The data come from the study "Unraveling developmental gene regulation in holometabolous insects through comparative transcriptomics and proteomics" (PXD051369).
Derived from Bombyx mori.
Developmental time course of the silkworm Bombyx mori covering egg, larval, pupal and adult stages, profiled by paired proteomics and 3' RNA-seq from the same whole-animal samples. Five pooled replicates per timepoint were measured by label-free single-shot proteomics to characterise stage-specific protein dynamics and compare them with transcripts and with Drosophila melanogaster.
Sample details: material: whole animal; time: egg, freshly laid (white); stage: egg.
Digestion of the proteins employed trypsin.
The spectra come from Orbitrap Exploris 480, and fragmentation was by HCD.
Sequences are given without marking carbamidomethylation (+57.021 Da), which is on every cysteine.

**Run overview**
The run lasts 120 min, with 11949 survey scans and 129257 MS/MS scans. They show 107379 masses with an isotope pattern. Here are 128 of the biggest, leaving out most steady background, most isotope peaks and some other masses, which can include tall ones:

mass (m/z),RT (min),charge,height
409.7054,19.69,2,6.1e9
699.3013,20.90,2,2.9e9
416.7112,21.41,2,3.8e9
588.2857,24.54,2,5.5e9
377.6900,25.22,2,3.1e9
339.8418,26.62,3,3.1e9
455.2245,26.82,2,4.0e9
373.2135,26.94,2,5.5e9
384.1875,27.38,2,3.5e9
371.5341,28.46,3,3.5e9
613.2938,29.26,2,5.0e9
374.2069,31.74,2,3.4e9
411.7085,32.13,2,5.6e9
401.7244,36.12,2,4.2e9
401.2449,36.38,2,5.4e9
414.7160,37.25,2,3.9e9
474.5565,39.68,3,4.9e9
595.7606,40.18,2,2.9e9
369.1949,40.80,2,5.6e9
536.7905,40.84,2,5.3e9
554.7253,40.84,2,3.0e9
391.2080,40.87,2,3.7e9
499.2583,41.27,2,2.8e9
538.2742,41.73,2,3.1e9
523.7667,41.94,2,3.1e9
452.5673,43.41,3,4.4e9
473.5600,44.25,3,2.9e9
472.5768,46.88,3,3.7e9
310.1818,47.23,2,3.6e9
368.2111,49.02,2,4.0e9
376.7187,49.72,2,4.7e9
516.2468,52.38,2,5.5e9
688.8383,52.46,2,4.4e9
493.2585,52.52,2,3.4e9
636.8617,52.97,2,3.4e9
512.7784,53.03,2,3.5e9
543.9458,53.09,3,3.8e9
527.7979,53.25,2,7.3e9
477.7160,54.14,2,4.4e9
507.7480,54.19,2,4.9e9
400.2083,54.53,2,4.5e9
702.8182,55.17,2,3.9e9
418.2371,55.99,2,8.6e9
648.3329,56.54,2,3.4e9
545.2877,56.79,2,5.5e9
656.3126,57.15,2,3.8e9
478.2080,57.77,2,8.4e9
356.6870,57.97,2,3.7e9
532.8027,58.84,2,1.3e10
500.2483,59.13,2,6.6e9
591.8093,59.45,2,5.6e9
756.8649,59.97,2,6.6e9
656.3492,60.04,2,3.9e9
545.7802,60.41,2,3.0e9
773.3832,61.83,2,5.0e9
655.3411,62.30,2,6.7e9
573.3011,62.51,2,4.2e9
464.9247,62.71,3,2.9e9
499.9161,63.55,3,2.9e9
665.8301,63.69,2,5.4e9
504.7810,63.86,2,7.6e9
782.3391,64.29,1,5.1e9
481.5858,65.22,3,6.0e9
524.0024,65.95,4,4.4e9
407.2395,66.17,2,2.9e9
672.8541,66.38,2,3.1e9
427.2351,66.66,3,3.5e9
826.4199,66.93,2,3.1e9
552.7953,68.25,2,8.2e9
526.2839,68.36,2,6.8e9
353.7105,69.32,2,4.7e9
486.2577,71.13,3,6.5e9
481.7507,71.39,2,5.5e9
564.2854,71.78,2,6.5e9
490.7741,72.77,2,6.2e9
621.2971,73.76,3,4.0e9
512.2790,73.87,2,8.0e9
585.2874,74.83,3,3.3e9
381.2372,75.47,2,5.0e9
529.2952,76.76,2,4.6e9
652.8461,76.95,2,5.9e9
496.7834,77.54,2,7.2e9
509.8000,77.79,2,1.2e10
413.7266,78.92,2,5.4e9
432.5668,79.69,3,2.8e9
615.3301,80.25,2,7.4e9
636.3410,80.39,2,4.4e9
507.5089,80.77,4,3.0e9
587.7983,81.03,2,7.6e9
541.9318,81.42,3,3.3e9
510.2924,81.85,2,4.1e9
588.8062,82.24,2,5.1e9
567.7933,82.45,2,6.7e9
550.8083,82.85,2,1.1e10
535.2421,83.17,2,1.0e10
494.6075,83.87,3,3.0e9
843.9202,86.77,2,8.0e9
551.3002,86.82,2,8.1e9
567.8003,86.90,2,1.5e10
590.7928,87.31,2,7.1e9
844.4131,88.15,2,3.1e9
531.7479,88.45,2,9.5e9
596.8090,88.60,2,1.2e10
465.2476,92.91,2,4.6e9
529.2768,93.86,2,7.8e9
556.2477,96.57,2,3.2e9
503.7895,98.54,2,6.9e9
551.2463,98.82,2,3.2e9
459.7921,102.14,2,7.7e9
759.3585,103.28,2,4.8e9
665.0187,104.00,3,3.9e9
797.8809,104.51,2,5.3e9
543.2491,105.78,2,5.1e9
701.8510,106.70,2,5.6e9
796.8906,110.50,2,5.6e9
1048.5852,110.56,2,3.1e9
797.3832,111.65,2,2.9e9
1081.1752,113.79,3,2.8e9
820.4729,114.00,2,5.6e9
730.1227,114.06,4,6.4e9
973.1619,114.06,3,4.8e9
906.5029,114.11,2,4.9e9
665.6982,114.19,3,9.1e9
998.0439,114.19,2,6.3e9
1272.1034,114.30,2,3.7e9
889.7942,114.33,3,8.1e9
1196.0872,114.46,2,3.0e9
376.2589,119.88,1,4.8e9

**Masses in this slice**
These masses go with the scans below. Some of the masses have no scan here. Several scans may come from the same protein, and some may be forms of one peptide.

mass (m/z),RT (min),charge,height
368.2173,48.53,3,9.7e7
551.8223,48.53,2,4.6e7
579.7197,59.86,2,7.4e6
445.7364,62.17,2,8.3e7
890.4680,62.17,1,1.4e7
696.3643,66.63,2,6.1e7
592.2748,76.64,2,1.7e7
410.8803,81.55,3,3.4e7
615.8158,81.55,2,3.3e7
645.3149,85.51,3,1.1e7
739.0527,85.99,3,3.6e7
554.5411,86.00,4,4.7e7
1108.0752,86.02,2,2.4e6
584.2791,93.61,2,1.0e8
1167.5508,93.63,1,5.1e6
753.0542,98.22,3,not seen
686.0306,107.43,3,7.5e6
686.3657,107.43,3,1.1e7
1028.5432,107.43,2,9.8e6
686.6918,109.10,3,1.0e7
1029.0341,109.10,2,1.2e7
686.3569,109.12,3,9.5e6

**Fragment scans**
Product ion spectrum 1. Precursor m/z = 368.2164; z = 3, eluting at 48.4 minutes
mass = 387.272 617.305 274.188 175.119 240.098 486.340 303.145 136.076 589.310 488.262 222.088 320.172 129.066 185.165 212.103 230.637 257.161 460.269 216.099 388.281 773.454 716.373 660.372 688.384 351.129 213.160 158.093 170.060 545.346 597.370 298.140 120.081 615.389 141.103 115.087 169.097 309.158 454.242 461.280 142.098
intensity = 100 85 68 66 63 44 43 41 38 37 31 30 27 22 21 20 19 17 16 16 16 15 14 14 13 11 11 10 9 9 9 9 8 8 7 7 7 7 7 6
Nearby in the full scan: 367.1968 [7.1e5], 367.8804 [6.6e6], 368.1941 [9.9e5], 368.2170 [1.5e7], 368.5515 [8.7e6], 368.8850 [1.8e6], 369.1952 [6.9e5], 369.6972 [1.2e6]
Ion assignments: 136.076 (Y immonium), 141.103 (PA-CO internal), 158.093 (y1-NH3+), 169.097 (PA internal), 175.119 (y1+), 185.165 (VI-CO internal), 213.160 (VI internal), 257.161 (y2-NH3+), 274.188 (y2+), 298.140 (PAE internal), 303.145 (b2-NH3+), 309.158 (b5++), 320.172 (b2+), 387.272 (y3+), 454.242 (RPAE internal), 460.269 (a4+), 486.340 (y4+), 488.262 (b4+), 589.310 (a5+), 597.370 (y5-H2O+), 615.389 (y5+), 617.305 (b5+), 688.384 (a6+), 716.373 (b6+)
Top hit: YRPAEVIVR - 99%
Source protein: Carboxylic ester hydrolase (Bmcce-7, E1CGA6)

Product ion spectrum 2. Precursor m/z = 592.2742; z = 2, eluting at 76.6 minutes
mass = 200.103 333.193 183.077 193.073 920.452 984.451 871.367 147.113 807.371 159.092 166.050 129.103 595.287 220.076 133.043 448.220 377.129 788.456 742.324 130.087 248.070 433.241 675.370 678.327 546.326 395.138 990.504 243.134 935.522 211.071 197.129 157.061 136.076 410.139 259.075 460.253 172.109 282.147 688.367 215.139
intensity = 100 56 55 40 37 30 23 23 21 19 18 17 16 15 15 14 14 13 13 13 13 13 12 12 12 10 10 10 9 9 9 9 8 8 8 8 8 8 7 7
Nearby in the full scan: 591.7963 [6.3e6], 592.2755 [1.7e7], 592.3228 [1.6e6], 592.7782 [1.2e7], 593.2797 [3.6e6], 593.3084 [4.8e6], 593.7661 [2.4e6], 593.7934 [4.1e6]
Ion assignments: 129.103 (y1-H2O+), 130.087 (y1-NH3+), 147.113 (y1+), 159.092 (W immonium), 172.109 (a2+), 183.077 (b2-NH3+), 200.103 (b2+), 215.139 (IE-CO internal), 243.134 (IE internal), 333.193 (y2+), 410.139 (M[Oxidation]FD internal), 448.220 (y3+), 595.287 (y4+), 678.327 (y5-CH4SO+), 742.324 (y5+), 871.367 (y6+), 920.452 (y7-CH4SO+), 984.451 (y7+)
Top hit: AQIEM[Oxidation]FDWK - 99%
Source protein: Carboxylic ester hydrolase (Bmcce-7, E1CGA6)
Likely also present: CSFLEIGTQK (2+), giving 248.070 (b2+), 395.138 (b3+), 433.241 (y4+), 546.326 (y5+), 675.370 (y6+), 788.456 (y7+), 807.371 (b7+), 935.522 (y8+)

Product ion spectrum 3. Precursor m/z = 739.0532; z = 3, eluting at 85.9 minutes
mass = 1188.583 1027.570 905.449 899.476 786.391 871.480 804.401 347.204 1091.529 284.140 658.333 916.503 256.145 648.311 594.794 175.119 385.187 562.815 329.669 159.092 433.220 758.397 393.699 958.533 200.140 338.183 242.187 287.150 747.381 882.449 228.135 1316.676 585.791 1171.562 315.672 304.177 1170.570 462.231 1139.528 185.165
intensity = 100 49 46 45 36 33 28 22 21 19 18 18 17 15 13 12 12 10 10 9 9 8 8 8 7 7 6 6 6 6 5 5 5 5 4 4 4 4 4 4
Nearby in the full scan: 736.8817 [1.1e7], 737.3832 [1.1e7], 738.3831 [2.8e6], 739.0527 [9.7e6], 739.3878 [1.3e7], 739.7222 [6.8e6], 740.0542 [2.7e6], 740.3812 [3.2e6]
Ion assignments: 159.092 (W immonium), 175.119 (y1+), 242.187 (LK internal), 256.145 (PW-CO internal), 284.140 (PW internal), 287.150 (b2-NH3+), 304.177 (b2+), 329.669 (b5++), 347.204 (y3+), 385.187 (b6-NH3++), 393.699 (b6++), 433.220 (b3+), 462.231 (y4+), 562.815 (b9++), 585.791 (y10-H2O++), 594.794 (y10++), 648.311 (y5+), 658.333 (b5+), 747.381 (y6+), 758.397 (a6+), 786.391 (b6+), 804.401 (y7+), 871.480 (a7+), 882.449 (b7-NH3+), 899.476 (b7+), 905.449 (y8+), 1027.570 (b8+), 1091.529 (y9+), 1170.570 (y10-H2O+), 1171.562 (y10-NH3+), 1188.583 (y10+), 1316.676 (y11+)
Top hit: FREPQQLKPWTGVWDATR - 99%
Source protein: Carboxylic ester hydrolase (Bmcce-7, E1CGA6)

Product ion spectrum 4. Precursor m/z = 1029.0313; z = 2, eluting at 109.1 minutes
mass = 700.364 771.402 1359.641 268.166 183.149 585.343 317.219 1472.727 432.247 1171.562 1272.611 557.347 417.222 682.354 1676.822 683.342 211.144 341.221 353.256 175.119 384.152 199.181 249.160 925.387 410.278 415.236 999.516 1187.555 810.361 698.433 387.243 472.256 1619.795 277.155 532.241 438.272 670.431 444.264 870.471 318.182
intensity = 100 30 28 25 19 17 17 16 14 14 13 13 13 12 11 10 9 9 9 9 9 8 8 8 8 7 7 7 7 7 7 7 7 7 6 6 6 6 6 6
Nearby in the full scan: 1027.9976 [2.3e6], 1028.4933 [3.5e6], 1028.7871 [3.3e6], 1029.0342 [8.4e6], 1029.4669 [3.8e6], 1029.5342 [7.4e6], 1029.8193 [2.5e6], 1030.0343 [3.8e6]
Ion assignments: 183.149 (PL-CO internal), 211.144 (PL internal), 268.166 (b3+), 317.219 (y3+), 318.182 (LGF internal), 384.152 (PGNN[Deamidated] internal), 410.278 (a5+), 415.236 (PLGF internal), 432.247 (y4+), 438.272 (b5+), 557.347 (a6+), 585.343 (b6+), 683.342 (y7-NH3+), 700.364 (y7+), 771.402 (y8+), 870.471 (y9+), 999.516 (y10+), 1171.562 (y12+), 1272.611 (y13+), 1359.641 (y14+), 1472.727 (y15+), 1619.795 (y16+), 1676.822 (y17+)
Top hit: LGPLGFLSTGDEVAPGNN[Deamidated]GLK - 98%
Source protein: Carboxylic ester hydrolase (Bmcce-7, E1CGA6)

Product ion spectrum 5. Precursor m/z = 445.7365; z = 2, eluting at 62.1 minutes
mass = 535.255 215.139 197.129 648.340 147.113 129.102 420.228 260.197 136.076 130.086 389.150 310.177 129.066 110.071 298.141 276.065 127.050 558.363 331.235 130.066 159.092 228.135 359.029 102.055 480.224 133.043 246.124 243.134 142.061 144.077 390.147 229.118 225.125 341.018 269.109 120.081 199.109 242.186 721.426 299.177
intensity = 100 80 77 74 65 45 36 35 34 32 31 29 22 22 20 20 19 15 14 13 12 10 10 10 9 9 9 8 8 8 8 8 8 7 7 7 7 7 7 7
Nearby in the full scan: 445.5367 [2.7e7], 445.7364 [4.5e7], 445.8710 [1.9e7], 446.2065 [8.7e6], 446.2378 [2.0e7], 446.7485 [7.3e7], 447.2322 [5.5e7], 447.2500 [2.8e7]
Ion assignments: 102.055 (a1+), 129.102 (y1-H2O+), 130.086 (y1-NH3+), 133.043 (C(cam) immonium), 147.113 (y1+), 215.139 (a2+), 225.125 (b2-H2O+), 229.118 (ID internal), 242.186 (y2-H2O+), 243.134 (b2+), 260.197 (y2+), 276.065 (DC internal), 389.150 (IDC internal), 420.228 (y3+), 535.255 (y4+), 648.340 (y5+)
Top hit: EIIDCLK - 95%
Source protein: Carboxylic ester hydrolase (Bmcce-7, E1CGA6)

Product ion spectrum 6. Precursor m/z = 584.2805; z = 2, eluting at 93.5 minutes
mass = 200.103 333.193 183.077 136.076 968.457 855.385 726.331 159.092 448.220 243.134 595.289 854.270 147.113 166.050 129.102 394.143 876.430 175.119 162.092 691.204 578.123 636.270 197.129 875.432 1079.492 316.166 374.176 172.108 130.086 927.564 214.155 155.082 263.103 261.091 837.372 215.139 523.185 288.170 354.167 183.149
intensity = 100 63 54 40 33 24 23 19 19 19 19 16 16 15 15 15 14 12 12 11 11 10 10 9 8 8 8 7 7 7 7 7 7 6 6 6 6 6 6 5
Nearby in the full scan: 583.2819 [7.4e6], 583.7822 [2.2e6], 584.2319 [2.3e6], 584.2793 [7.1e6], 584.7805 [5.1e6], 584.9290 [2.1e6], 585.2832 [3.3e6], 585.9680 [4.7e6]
Relative to scan 2, the neutral mass is about 15.99 Da lighter. Shared peaks include that scan's b2+, y1+, y2+, y3+ and y4+. Shifted by that mass: scan 2's y5+ to 726.331, y7+ to 968.457.
Ion assignments: 129.102 (y1-H2O+), 130.086 (y1-NH3+), 147.113 (y1+), 159.092 (W immonium), 172.108 (a2+), 183.077 (b2-NH3+), 200.103 (b2+), 215.139 (IE-CO internal), 243.134 (IE internal), 261.091 (EM internal), 263.103 (FD internal), 316.166 (y2-NH3+), 333.193 (y2+), 374.176 (IEM internal), 394.143 (MFD internal), 448.220 (y3+), 523.185 (EMFD internal), 595.289 (y4+), 726.331 (y5+), 968.457 (y7+), 1079.492 (y8-NH3+)
Top hit: AQIEMFDWK - 99%
Source protein: Carboxylic ester hydrolase (Bmcce-7, E1CGA6)

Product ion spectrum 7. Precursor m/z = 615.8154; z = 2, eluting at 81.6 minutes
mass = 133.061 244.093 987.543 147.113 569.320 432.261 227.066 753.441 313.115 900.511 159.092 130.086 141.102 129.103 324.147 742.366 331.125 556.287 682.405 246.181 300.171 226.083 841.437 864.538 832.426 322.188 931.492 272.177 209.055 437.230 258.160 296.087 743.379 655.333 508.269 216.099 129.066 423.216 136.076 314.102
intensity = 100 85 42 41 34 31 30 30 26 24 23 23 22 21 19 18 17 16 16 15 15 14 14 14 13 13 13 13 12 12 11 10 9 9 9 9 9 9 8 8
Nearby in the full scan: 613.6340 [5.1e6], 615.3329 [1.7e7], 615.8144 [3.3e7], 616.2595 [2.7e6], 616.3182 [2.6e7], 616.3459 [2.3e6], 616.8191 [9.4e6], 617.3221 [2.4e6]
Ion assignments: 129.103 (y1-H2O+), 130.086 (y1-NH3+), 147.113 (y1+), 159.092 (W immonium), 216.099 (a2+), 226.083 (b2-H2O+), 227.066 (b2-NH3+), 244.093 (b2+), 246.181 (y2+), 313.115 (b3-H2O+), 314.102 (b3-NH3+), 322.188 (ALH internal), 324.147 (HW internal), 331.125 (b3+), 423.216 (HWV internal), 432.261 (y3+), 437.230 (LHW internal), 508.269 (ALHW internal), 569.320 (y4+), 682.405 (y5+), 753.441 (y6+), 900.511 (y7+), 987.543 (y8+)
Top hit: DQSFALHWVK - 99%
Source protein: Carboxylic ester hydrolase (Bmcce-7, E1CGA6)

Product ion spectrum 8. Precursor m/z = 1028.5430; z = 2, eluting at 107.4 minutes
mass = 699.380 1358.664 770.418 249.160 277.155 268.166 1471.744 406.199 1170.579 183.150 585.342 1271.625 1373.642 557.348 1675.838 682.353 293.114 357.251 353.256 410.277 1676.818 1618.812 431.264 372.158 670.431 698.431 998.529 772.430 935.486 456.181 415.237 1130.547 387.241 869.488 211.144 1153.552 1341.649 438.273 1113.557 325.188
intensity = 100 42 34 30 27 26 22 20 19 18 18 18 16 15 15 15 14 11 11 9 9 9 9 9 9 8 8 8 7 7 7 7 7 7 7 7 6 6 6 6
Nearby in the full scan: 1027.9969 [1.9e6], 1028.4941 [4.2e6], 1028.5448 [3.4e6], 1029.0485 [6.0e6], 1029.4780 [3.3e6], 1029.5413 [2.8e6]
Compared with scan 4, the neutral mass is about 0.98 Da lighter. The peaks in common include scan 4's b3+, b5+ and b6+. Moved by the same mass: that scan's y4+ to 431.264, y7+ to 699.380, y8+ to 770.418, y9+ to 869.488, y10+ to 998.529.
Ion assignments: 183.150 (PL-CO internal), 211.144 (PL internal), 268.166 (b3+), 325.188 (GPLG internal), 410.277 (a5+), 415.237 (PLGF internal), 431.264 (y4+), 438.273 (b5+), 557.348 (a6+), 585.342 (b6+), 670.431 (a7+), 682.353 (y7-NH3+), 698.431 (b7+), 699.380 (y7+), 770.418 (y8+), 869.488 (y9+), 998.529 (y10+), 1113.557 (y11+), 1153.552 (y12-NH3+), 1170.579 (y12+), 1271.625 (y13+), 1358.664 (y14+), 1471.744 (y15+), 1618.812 (y16+), 1675.838 (y17+)
Top hit: LGPLGFLSTGDEVAPGNNGLK - 99%
Source protein: Carboxylic ester hydrolase (Bmcce-7, E1CGA6)

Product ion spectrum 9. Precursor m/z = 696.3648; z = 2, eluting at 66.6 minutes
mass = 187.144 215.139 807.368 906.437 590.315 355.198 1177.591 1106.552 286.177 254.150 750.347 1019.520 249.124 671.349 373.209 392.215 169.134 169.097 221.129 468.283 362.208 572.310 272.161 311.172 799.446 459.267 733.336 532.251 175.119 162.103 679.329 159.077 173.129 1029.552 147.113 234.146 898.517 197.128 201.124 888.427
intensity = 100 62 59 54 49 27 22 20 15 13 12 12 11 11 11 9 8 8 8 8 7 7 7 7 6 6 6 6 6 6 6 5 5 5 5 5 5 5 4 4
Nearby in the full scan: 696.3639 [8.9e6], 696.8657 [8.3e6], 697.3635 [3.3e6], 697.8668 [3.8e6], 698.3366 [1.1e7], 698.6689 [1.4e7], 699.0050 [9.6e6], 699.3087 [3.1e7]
Ion assignments: 147.113 (y1+), 159.077 (AS internal), 173.129 (SI-CO internal), 187.144 (a2+), 197.128 (b2-H2O+), 201.124 (SI internal), 215.139 (b2+), 234.146 (y2+), 254.150 (LAS-H2O internal), 272.161 (LAS internal), 286.177 (b3+), 355.198 (b4-H2O+), 373.209 (b4+), 392.215 (y4+), 468.283 (b5-H2O+), 572.310 (y6-H2O+), 590.315 (y6+), 750.347 (y7+), 807.368 (y8+), 888.427 (y9-H2O+), 906.437 (y9+), 1019.520 (y10+), 1106.552 (y11+), 1177.591 (y12+)
Top hit: TLASIVGCPTGTSK - 99%
Source protein: Carboxylic ester hydrolase (Bmcce-7, E1CGA6)
Likely also present: TFIMVKPDGVQR (2+), giving 175.119 (y1+), 249.124 (b2+), 362.208 (b3+), 459.267 (y4+), 671.349 (y6+), 799.446 (y7+), 898.517 (y8+), 1029.552 (y9+)

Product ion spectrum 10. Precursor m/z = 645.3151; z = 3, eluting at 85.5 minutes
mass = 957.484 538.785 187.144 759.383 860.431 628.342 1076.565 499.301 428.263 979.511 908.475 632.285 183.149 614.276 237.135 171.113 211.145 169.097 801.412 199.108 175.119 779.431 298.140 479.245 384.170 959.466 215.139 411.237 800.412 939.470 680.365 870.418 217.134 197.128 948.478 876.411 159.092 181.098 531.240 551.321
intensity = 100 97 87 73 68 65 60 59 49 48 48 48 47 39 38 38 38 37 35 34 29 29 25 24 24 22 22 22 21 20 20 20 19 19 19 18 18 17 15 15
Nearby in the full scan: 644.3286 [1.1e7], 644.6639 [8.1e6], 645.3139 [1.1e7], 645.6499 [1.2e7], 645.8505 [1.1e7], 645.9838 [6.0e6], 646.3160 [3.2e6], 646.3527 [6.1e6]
Ion assignments: 169.097 (AP internal), 171.113 (TP-CO internal), 175.119 (y1+), 181.098 (TP-H2O internal), 199.108 (TP internal), 237.135 (b2+), 298.140 (EAP internal), 384.170 (b3+), 411.237 (y4-NH3+), 428.263 (y4+), 479.245 (y9++), 499.301 (y5+), 531.240 (b4+), 614.276 (b5-H2O+), 628.342 (y6+), 632.285 (b5+), 759.383 (y7+), 860.431 (y8+), 876.411 (b7+), 939.470 (y9-H2O+), 957.484 (y9+)
Top hit: VHM[Oxidation]FTPFTPTMEAPGVR - 99%
Source protein: Carboxylic ester hydrolase (Bmcce-7, E1CGA6)

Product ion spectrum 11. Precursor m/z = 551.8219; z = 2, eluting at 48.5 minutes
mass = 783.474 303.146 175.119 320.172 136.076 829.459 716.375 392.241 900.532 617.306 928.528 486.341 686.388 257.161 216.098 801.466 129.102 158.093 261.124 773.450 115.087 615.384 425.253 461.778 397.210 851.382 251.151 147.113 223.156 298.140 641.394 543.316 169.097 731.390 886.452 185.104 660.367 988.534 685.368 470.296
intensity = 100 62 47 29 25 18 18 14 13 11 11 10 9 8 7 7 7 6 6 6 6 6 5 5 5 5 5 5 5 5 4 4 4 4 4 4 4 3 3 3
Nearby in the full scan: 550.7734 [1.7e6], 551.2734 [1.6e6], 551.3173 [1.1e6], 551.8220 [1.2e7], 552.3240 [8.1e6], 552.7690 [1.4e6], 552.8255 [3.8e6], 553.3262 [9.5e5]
Same neutral mass as scan 1, in a different charge state and at about the same time. Recurring here: that scan's b2+, b5+, b6+, y1+, y4+ and y5+.
Ion assignments: 136.076 (Y immonium), 158.093 (y1-NH3+), 169.097 (PA internal), 175.119 (y1+), 257.161 (y2-NH3+), 298.140 (PAE internal), 303.146 (b2-NH3+), 320.172 (b2+), 392.241 (y7++), 397.210 (PAEV internal), 461.778 (y8-NH3++), 470.296 (y8++), 486.341 (y4+), 543.316 (prec-NH3++), 615.384 (y5+), 617.306 (b5+), 716.375 (b6+), 783.474 (y7+), 801.466 (a7+), 829.459 (b7+), 900.532 (a8+), 928.528 (b8+)
Top hit: YRPAEVIVR - 99%
Source protein: Carboxylic ester hydrolase (Bmcce-7, E1CGA6)

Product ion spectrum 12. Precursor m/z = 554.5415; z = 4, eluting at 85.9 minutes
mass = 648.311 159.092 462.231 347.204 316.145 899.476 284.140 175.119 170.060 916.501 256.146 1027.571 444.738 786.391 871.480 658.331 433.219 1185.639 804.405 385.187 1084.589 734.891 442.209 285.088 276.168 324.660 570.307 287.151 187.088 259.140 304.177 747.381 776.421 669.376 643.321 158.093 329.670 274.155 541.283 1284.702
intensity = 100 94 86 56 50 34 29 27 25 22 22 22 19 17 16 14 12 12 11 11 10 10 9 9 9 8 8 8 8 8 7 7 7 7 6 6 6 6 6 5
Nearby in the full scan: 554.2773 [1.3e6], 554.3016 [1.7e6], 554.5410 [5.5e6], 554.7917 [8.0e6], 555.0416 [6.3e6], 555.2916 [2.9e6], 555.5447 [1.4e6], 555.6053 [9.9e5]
The same neutral mass as scan 3, in a different charge state and at about the same time. Shared peaks include scan 3's b7+, b8+, y1+, y3+, y4+, y5+, y6+ and y7+.
Ion assignments: 158.093 (y1-NH3+), 159.092 (W immonium), 175.119 (y1+), 256.146 (PW-CO internal), 259.140 (y2-NH3+), 276.168 (y2+), 284.140 (PW internal), 287.151 (b2-NH3+), 304.177 (b2+), 316.145 (y5-NH3++), 324.660 (y5++), 329.670 (b5++), 347.204 (y3+), 385.187 (b6-NH3++), 433.219 (b3+), 442.209 (PWTG internal), 462.231 (y4+), 648.311 (y5+), 658.331 (b5+), 734.891 (b12++), 747.381 (y6+), 786.391 (b6+), 804.405 (y7+), 871.480 (a7+), 899.476 (b7+), 1027.571 (b8+)
Top hit: FREPQQLKPWTGVWDATR - 99%
Source protein: Carboxylic ester hydrolase (Bmcce-7, E1CGA6)

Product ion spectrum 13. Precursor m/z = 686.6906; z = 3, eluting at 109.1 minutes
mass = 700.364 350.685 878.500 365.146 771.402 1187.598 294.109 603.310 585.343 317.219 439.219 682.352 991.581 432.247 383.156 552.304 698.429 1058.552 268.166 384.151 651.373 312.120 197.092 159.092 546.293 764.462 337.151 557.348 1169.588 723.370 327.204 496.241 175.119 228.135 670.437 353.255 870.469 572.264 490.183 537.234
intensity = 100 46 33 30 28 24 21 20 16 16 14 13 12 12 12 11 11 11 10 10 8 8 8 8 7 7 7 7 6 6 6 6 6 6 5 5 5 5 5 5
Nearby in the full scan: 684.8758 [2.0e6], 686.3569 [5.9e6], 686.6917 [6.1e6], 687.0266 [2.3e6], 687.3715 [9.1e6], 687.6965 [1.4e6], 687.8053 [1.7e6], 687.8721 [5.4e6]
Ion assignments: 268.166 (b3+), 317.219 (y3+), 350.685 (y7++), 384.151 (PGNN[Deamidated] internal), 432.247 (y4+), 546.293 (y5+), 557.348 (a6+), 585.343 (b6+), 603.310 (y6+), 698.429 (b7+), 700.364 (y7+), 771.402 (y8+), 870.469 (y9+), 1058.552 (b11+), 1169.588 (b12-H2O+), 1187.598 (b12+)
Top hit: LGPLGFLSTGDEVAPGNN[Deamidated]GLK isolated at M+1 - 65% or other - 35%
Source protein: Carboxylic ester hydrolase (Bmcce-7, E1CGA6), if the peptide is right

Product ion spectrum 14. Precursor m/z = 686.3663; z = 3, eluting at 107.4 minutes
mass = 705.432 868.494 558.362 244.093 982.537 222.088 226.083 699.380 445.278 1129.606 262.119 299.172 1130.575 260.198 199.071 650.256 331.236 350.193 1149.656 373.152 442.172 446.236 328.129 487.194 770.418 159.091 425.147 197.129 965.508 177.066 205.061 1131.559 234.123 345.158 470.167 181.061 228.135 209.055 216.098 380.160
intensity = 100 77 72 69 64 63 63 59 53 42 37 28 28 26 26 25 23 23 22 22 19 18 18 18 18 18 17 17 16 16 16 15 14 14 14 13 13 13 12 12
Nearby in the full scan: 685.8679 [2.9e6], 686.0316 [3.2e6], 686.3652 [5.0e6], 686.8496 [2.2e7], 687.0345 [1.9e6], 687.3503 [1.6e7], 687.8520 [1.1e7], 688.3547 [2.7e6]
Ion assignments: 260.198 (y2+), 350.193 (y7++), 699.380 (y7+), 770.418 (y8+), 868.494 (b9-H2O+)
Top hit: LGPLGFLSTGDEVAPGNNGLK isolated at M+1 - 60% or other - 40%
Source protein: Carboxylic ester hydrolase (Bmcce-7, E1CGA6), if the peptide is right

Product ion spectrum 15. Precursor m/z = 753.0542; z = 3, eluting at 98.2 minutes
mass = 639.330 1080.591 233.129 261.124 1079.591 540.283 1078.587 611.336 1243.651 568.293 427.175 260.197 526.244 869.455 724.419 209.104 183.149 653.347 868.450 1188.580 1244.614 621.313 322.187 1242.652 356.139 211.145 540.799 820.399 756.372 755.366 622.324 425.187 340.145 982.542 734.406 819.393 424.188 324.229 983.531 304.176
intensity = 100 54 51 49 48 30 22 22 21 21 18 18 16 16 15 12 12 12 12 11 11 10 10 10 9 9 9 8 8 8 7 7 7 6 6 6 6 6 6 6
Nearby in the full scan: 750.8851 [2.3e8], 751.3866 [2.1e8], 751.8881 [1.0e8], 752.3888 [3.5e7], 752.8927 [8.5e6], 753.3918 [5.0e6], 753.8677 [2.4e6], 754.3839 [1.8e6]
Ion assignments: no ion series assigned
Top hit: no reliable match

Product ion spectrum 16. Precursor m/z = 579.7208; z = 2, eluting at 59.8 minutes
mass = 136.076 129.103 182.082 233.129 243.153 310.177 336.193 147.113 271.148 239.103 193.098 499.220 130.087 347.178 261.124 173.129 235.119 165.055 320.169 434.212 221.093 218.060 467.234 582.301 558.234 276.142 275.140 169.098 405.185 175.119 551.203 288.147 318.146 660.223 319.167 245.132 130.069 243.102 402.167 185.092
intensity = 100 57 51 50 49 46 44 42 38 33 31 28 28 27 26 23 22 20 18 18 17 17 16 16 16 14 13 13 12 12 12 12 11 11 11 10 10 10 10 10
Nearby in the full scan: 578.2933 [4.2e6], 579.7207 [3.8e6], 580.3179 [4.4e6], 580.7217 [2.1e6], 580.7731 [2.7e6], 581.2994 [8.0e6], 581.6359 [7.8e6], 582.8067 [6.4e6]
Ion assignments: 136.076 (Y immonium), 182.082 (y1+), 218.060 (b2+), 221.093 (y2-H2O+), 239.103 (y2+), 318.146 (PYG internal), 402.167 (y3+), 499.220 (y4+), 660.223 (b7+)
Top hit: GCGCGPAPYGY - 99%
Source protein: Chorion early B (BmCho-105, A0A0K2S306)

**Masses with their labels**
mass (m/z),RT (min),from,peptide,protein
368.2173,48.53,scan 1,YRPAEVIVR,Bmcce-7
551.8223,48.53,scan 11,YRPAEVIVR,Bmcce-7
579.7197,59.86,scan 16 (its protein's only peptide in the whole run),GCGCGPAPYGY,BmCho-105 (rests on one peptide)
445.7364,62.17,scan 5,EIIDCLK,Bmcce-7
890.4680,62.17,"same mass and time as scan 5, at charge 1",EIIDCLK,Bmcce-7
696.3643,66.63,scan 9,TLASIVGCPTGTSK,Bmcce-7
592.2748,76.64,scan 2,AQIEM[Oxidation]FDWK,Bmcce-7
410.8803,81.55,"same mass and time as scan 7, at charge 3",DQSFALHWVK,Bmcce-7
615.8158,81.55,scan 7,DQSFALHWVK,Bmcce-7
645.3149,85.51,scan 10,VHM[Oxidation]FTPFTPTMEAPGVR,Bmcce-7
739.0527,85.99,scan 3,FREPQQLKPWTGVWDATR,Bmcce-7
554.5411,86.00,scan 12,FREPQQLKPWTGVWDATR,Bmcce-7
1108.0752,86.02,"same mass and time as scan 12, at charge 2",FREPQQLKPWTGVWDATR,Bmcce-7
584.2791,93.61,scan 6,AQIEMFDWK,Bmcce-7
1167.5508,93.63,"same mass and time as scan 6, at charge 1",AQIEMFDWK,Bmcce-7
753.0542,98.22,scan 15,unknown,-
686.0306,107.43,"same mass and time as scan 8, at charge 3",LGPLGFLSTGDEVAPGNNGLK,Bmcce-7
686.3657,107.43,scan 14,LGPLGFLSTGDEVAPGNNGLK isolated at M+1 (uncertain),"Bmcce-7, if the peptide is right"
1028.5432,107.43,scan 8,LGPLGFLSTGDEVAPGNNGLK,Bmcce-7
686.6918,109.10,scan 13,LGPLGFLSTGDEVAPGNN[Deamidated]GLK isolated at M+1 (uncertain),"Bmcce-7, if the peptide is right"
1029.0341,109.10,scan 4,LGPLGFLSTGDEVAPGNN[Deamidated]GLK,Bmcce-7
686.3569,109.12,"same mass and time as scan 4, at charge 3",LGPLGFLSTGDEVAPGNN[Deamidated]GLK,Bmcce-7

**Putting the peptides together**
- Scans 1, 2, 3, 4, 5, 6, 7, 8, 9, 10, 11 and 12: 8 peptides of Carboxylic ester hydrolase (Bmcce-7, E1CGA6). These scans cover residues 62-79, 154-184 and 248-303 of its 558 residues. Scans 13 and 14 may belong here too.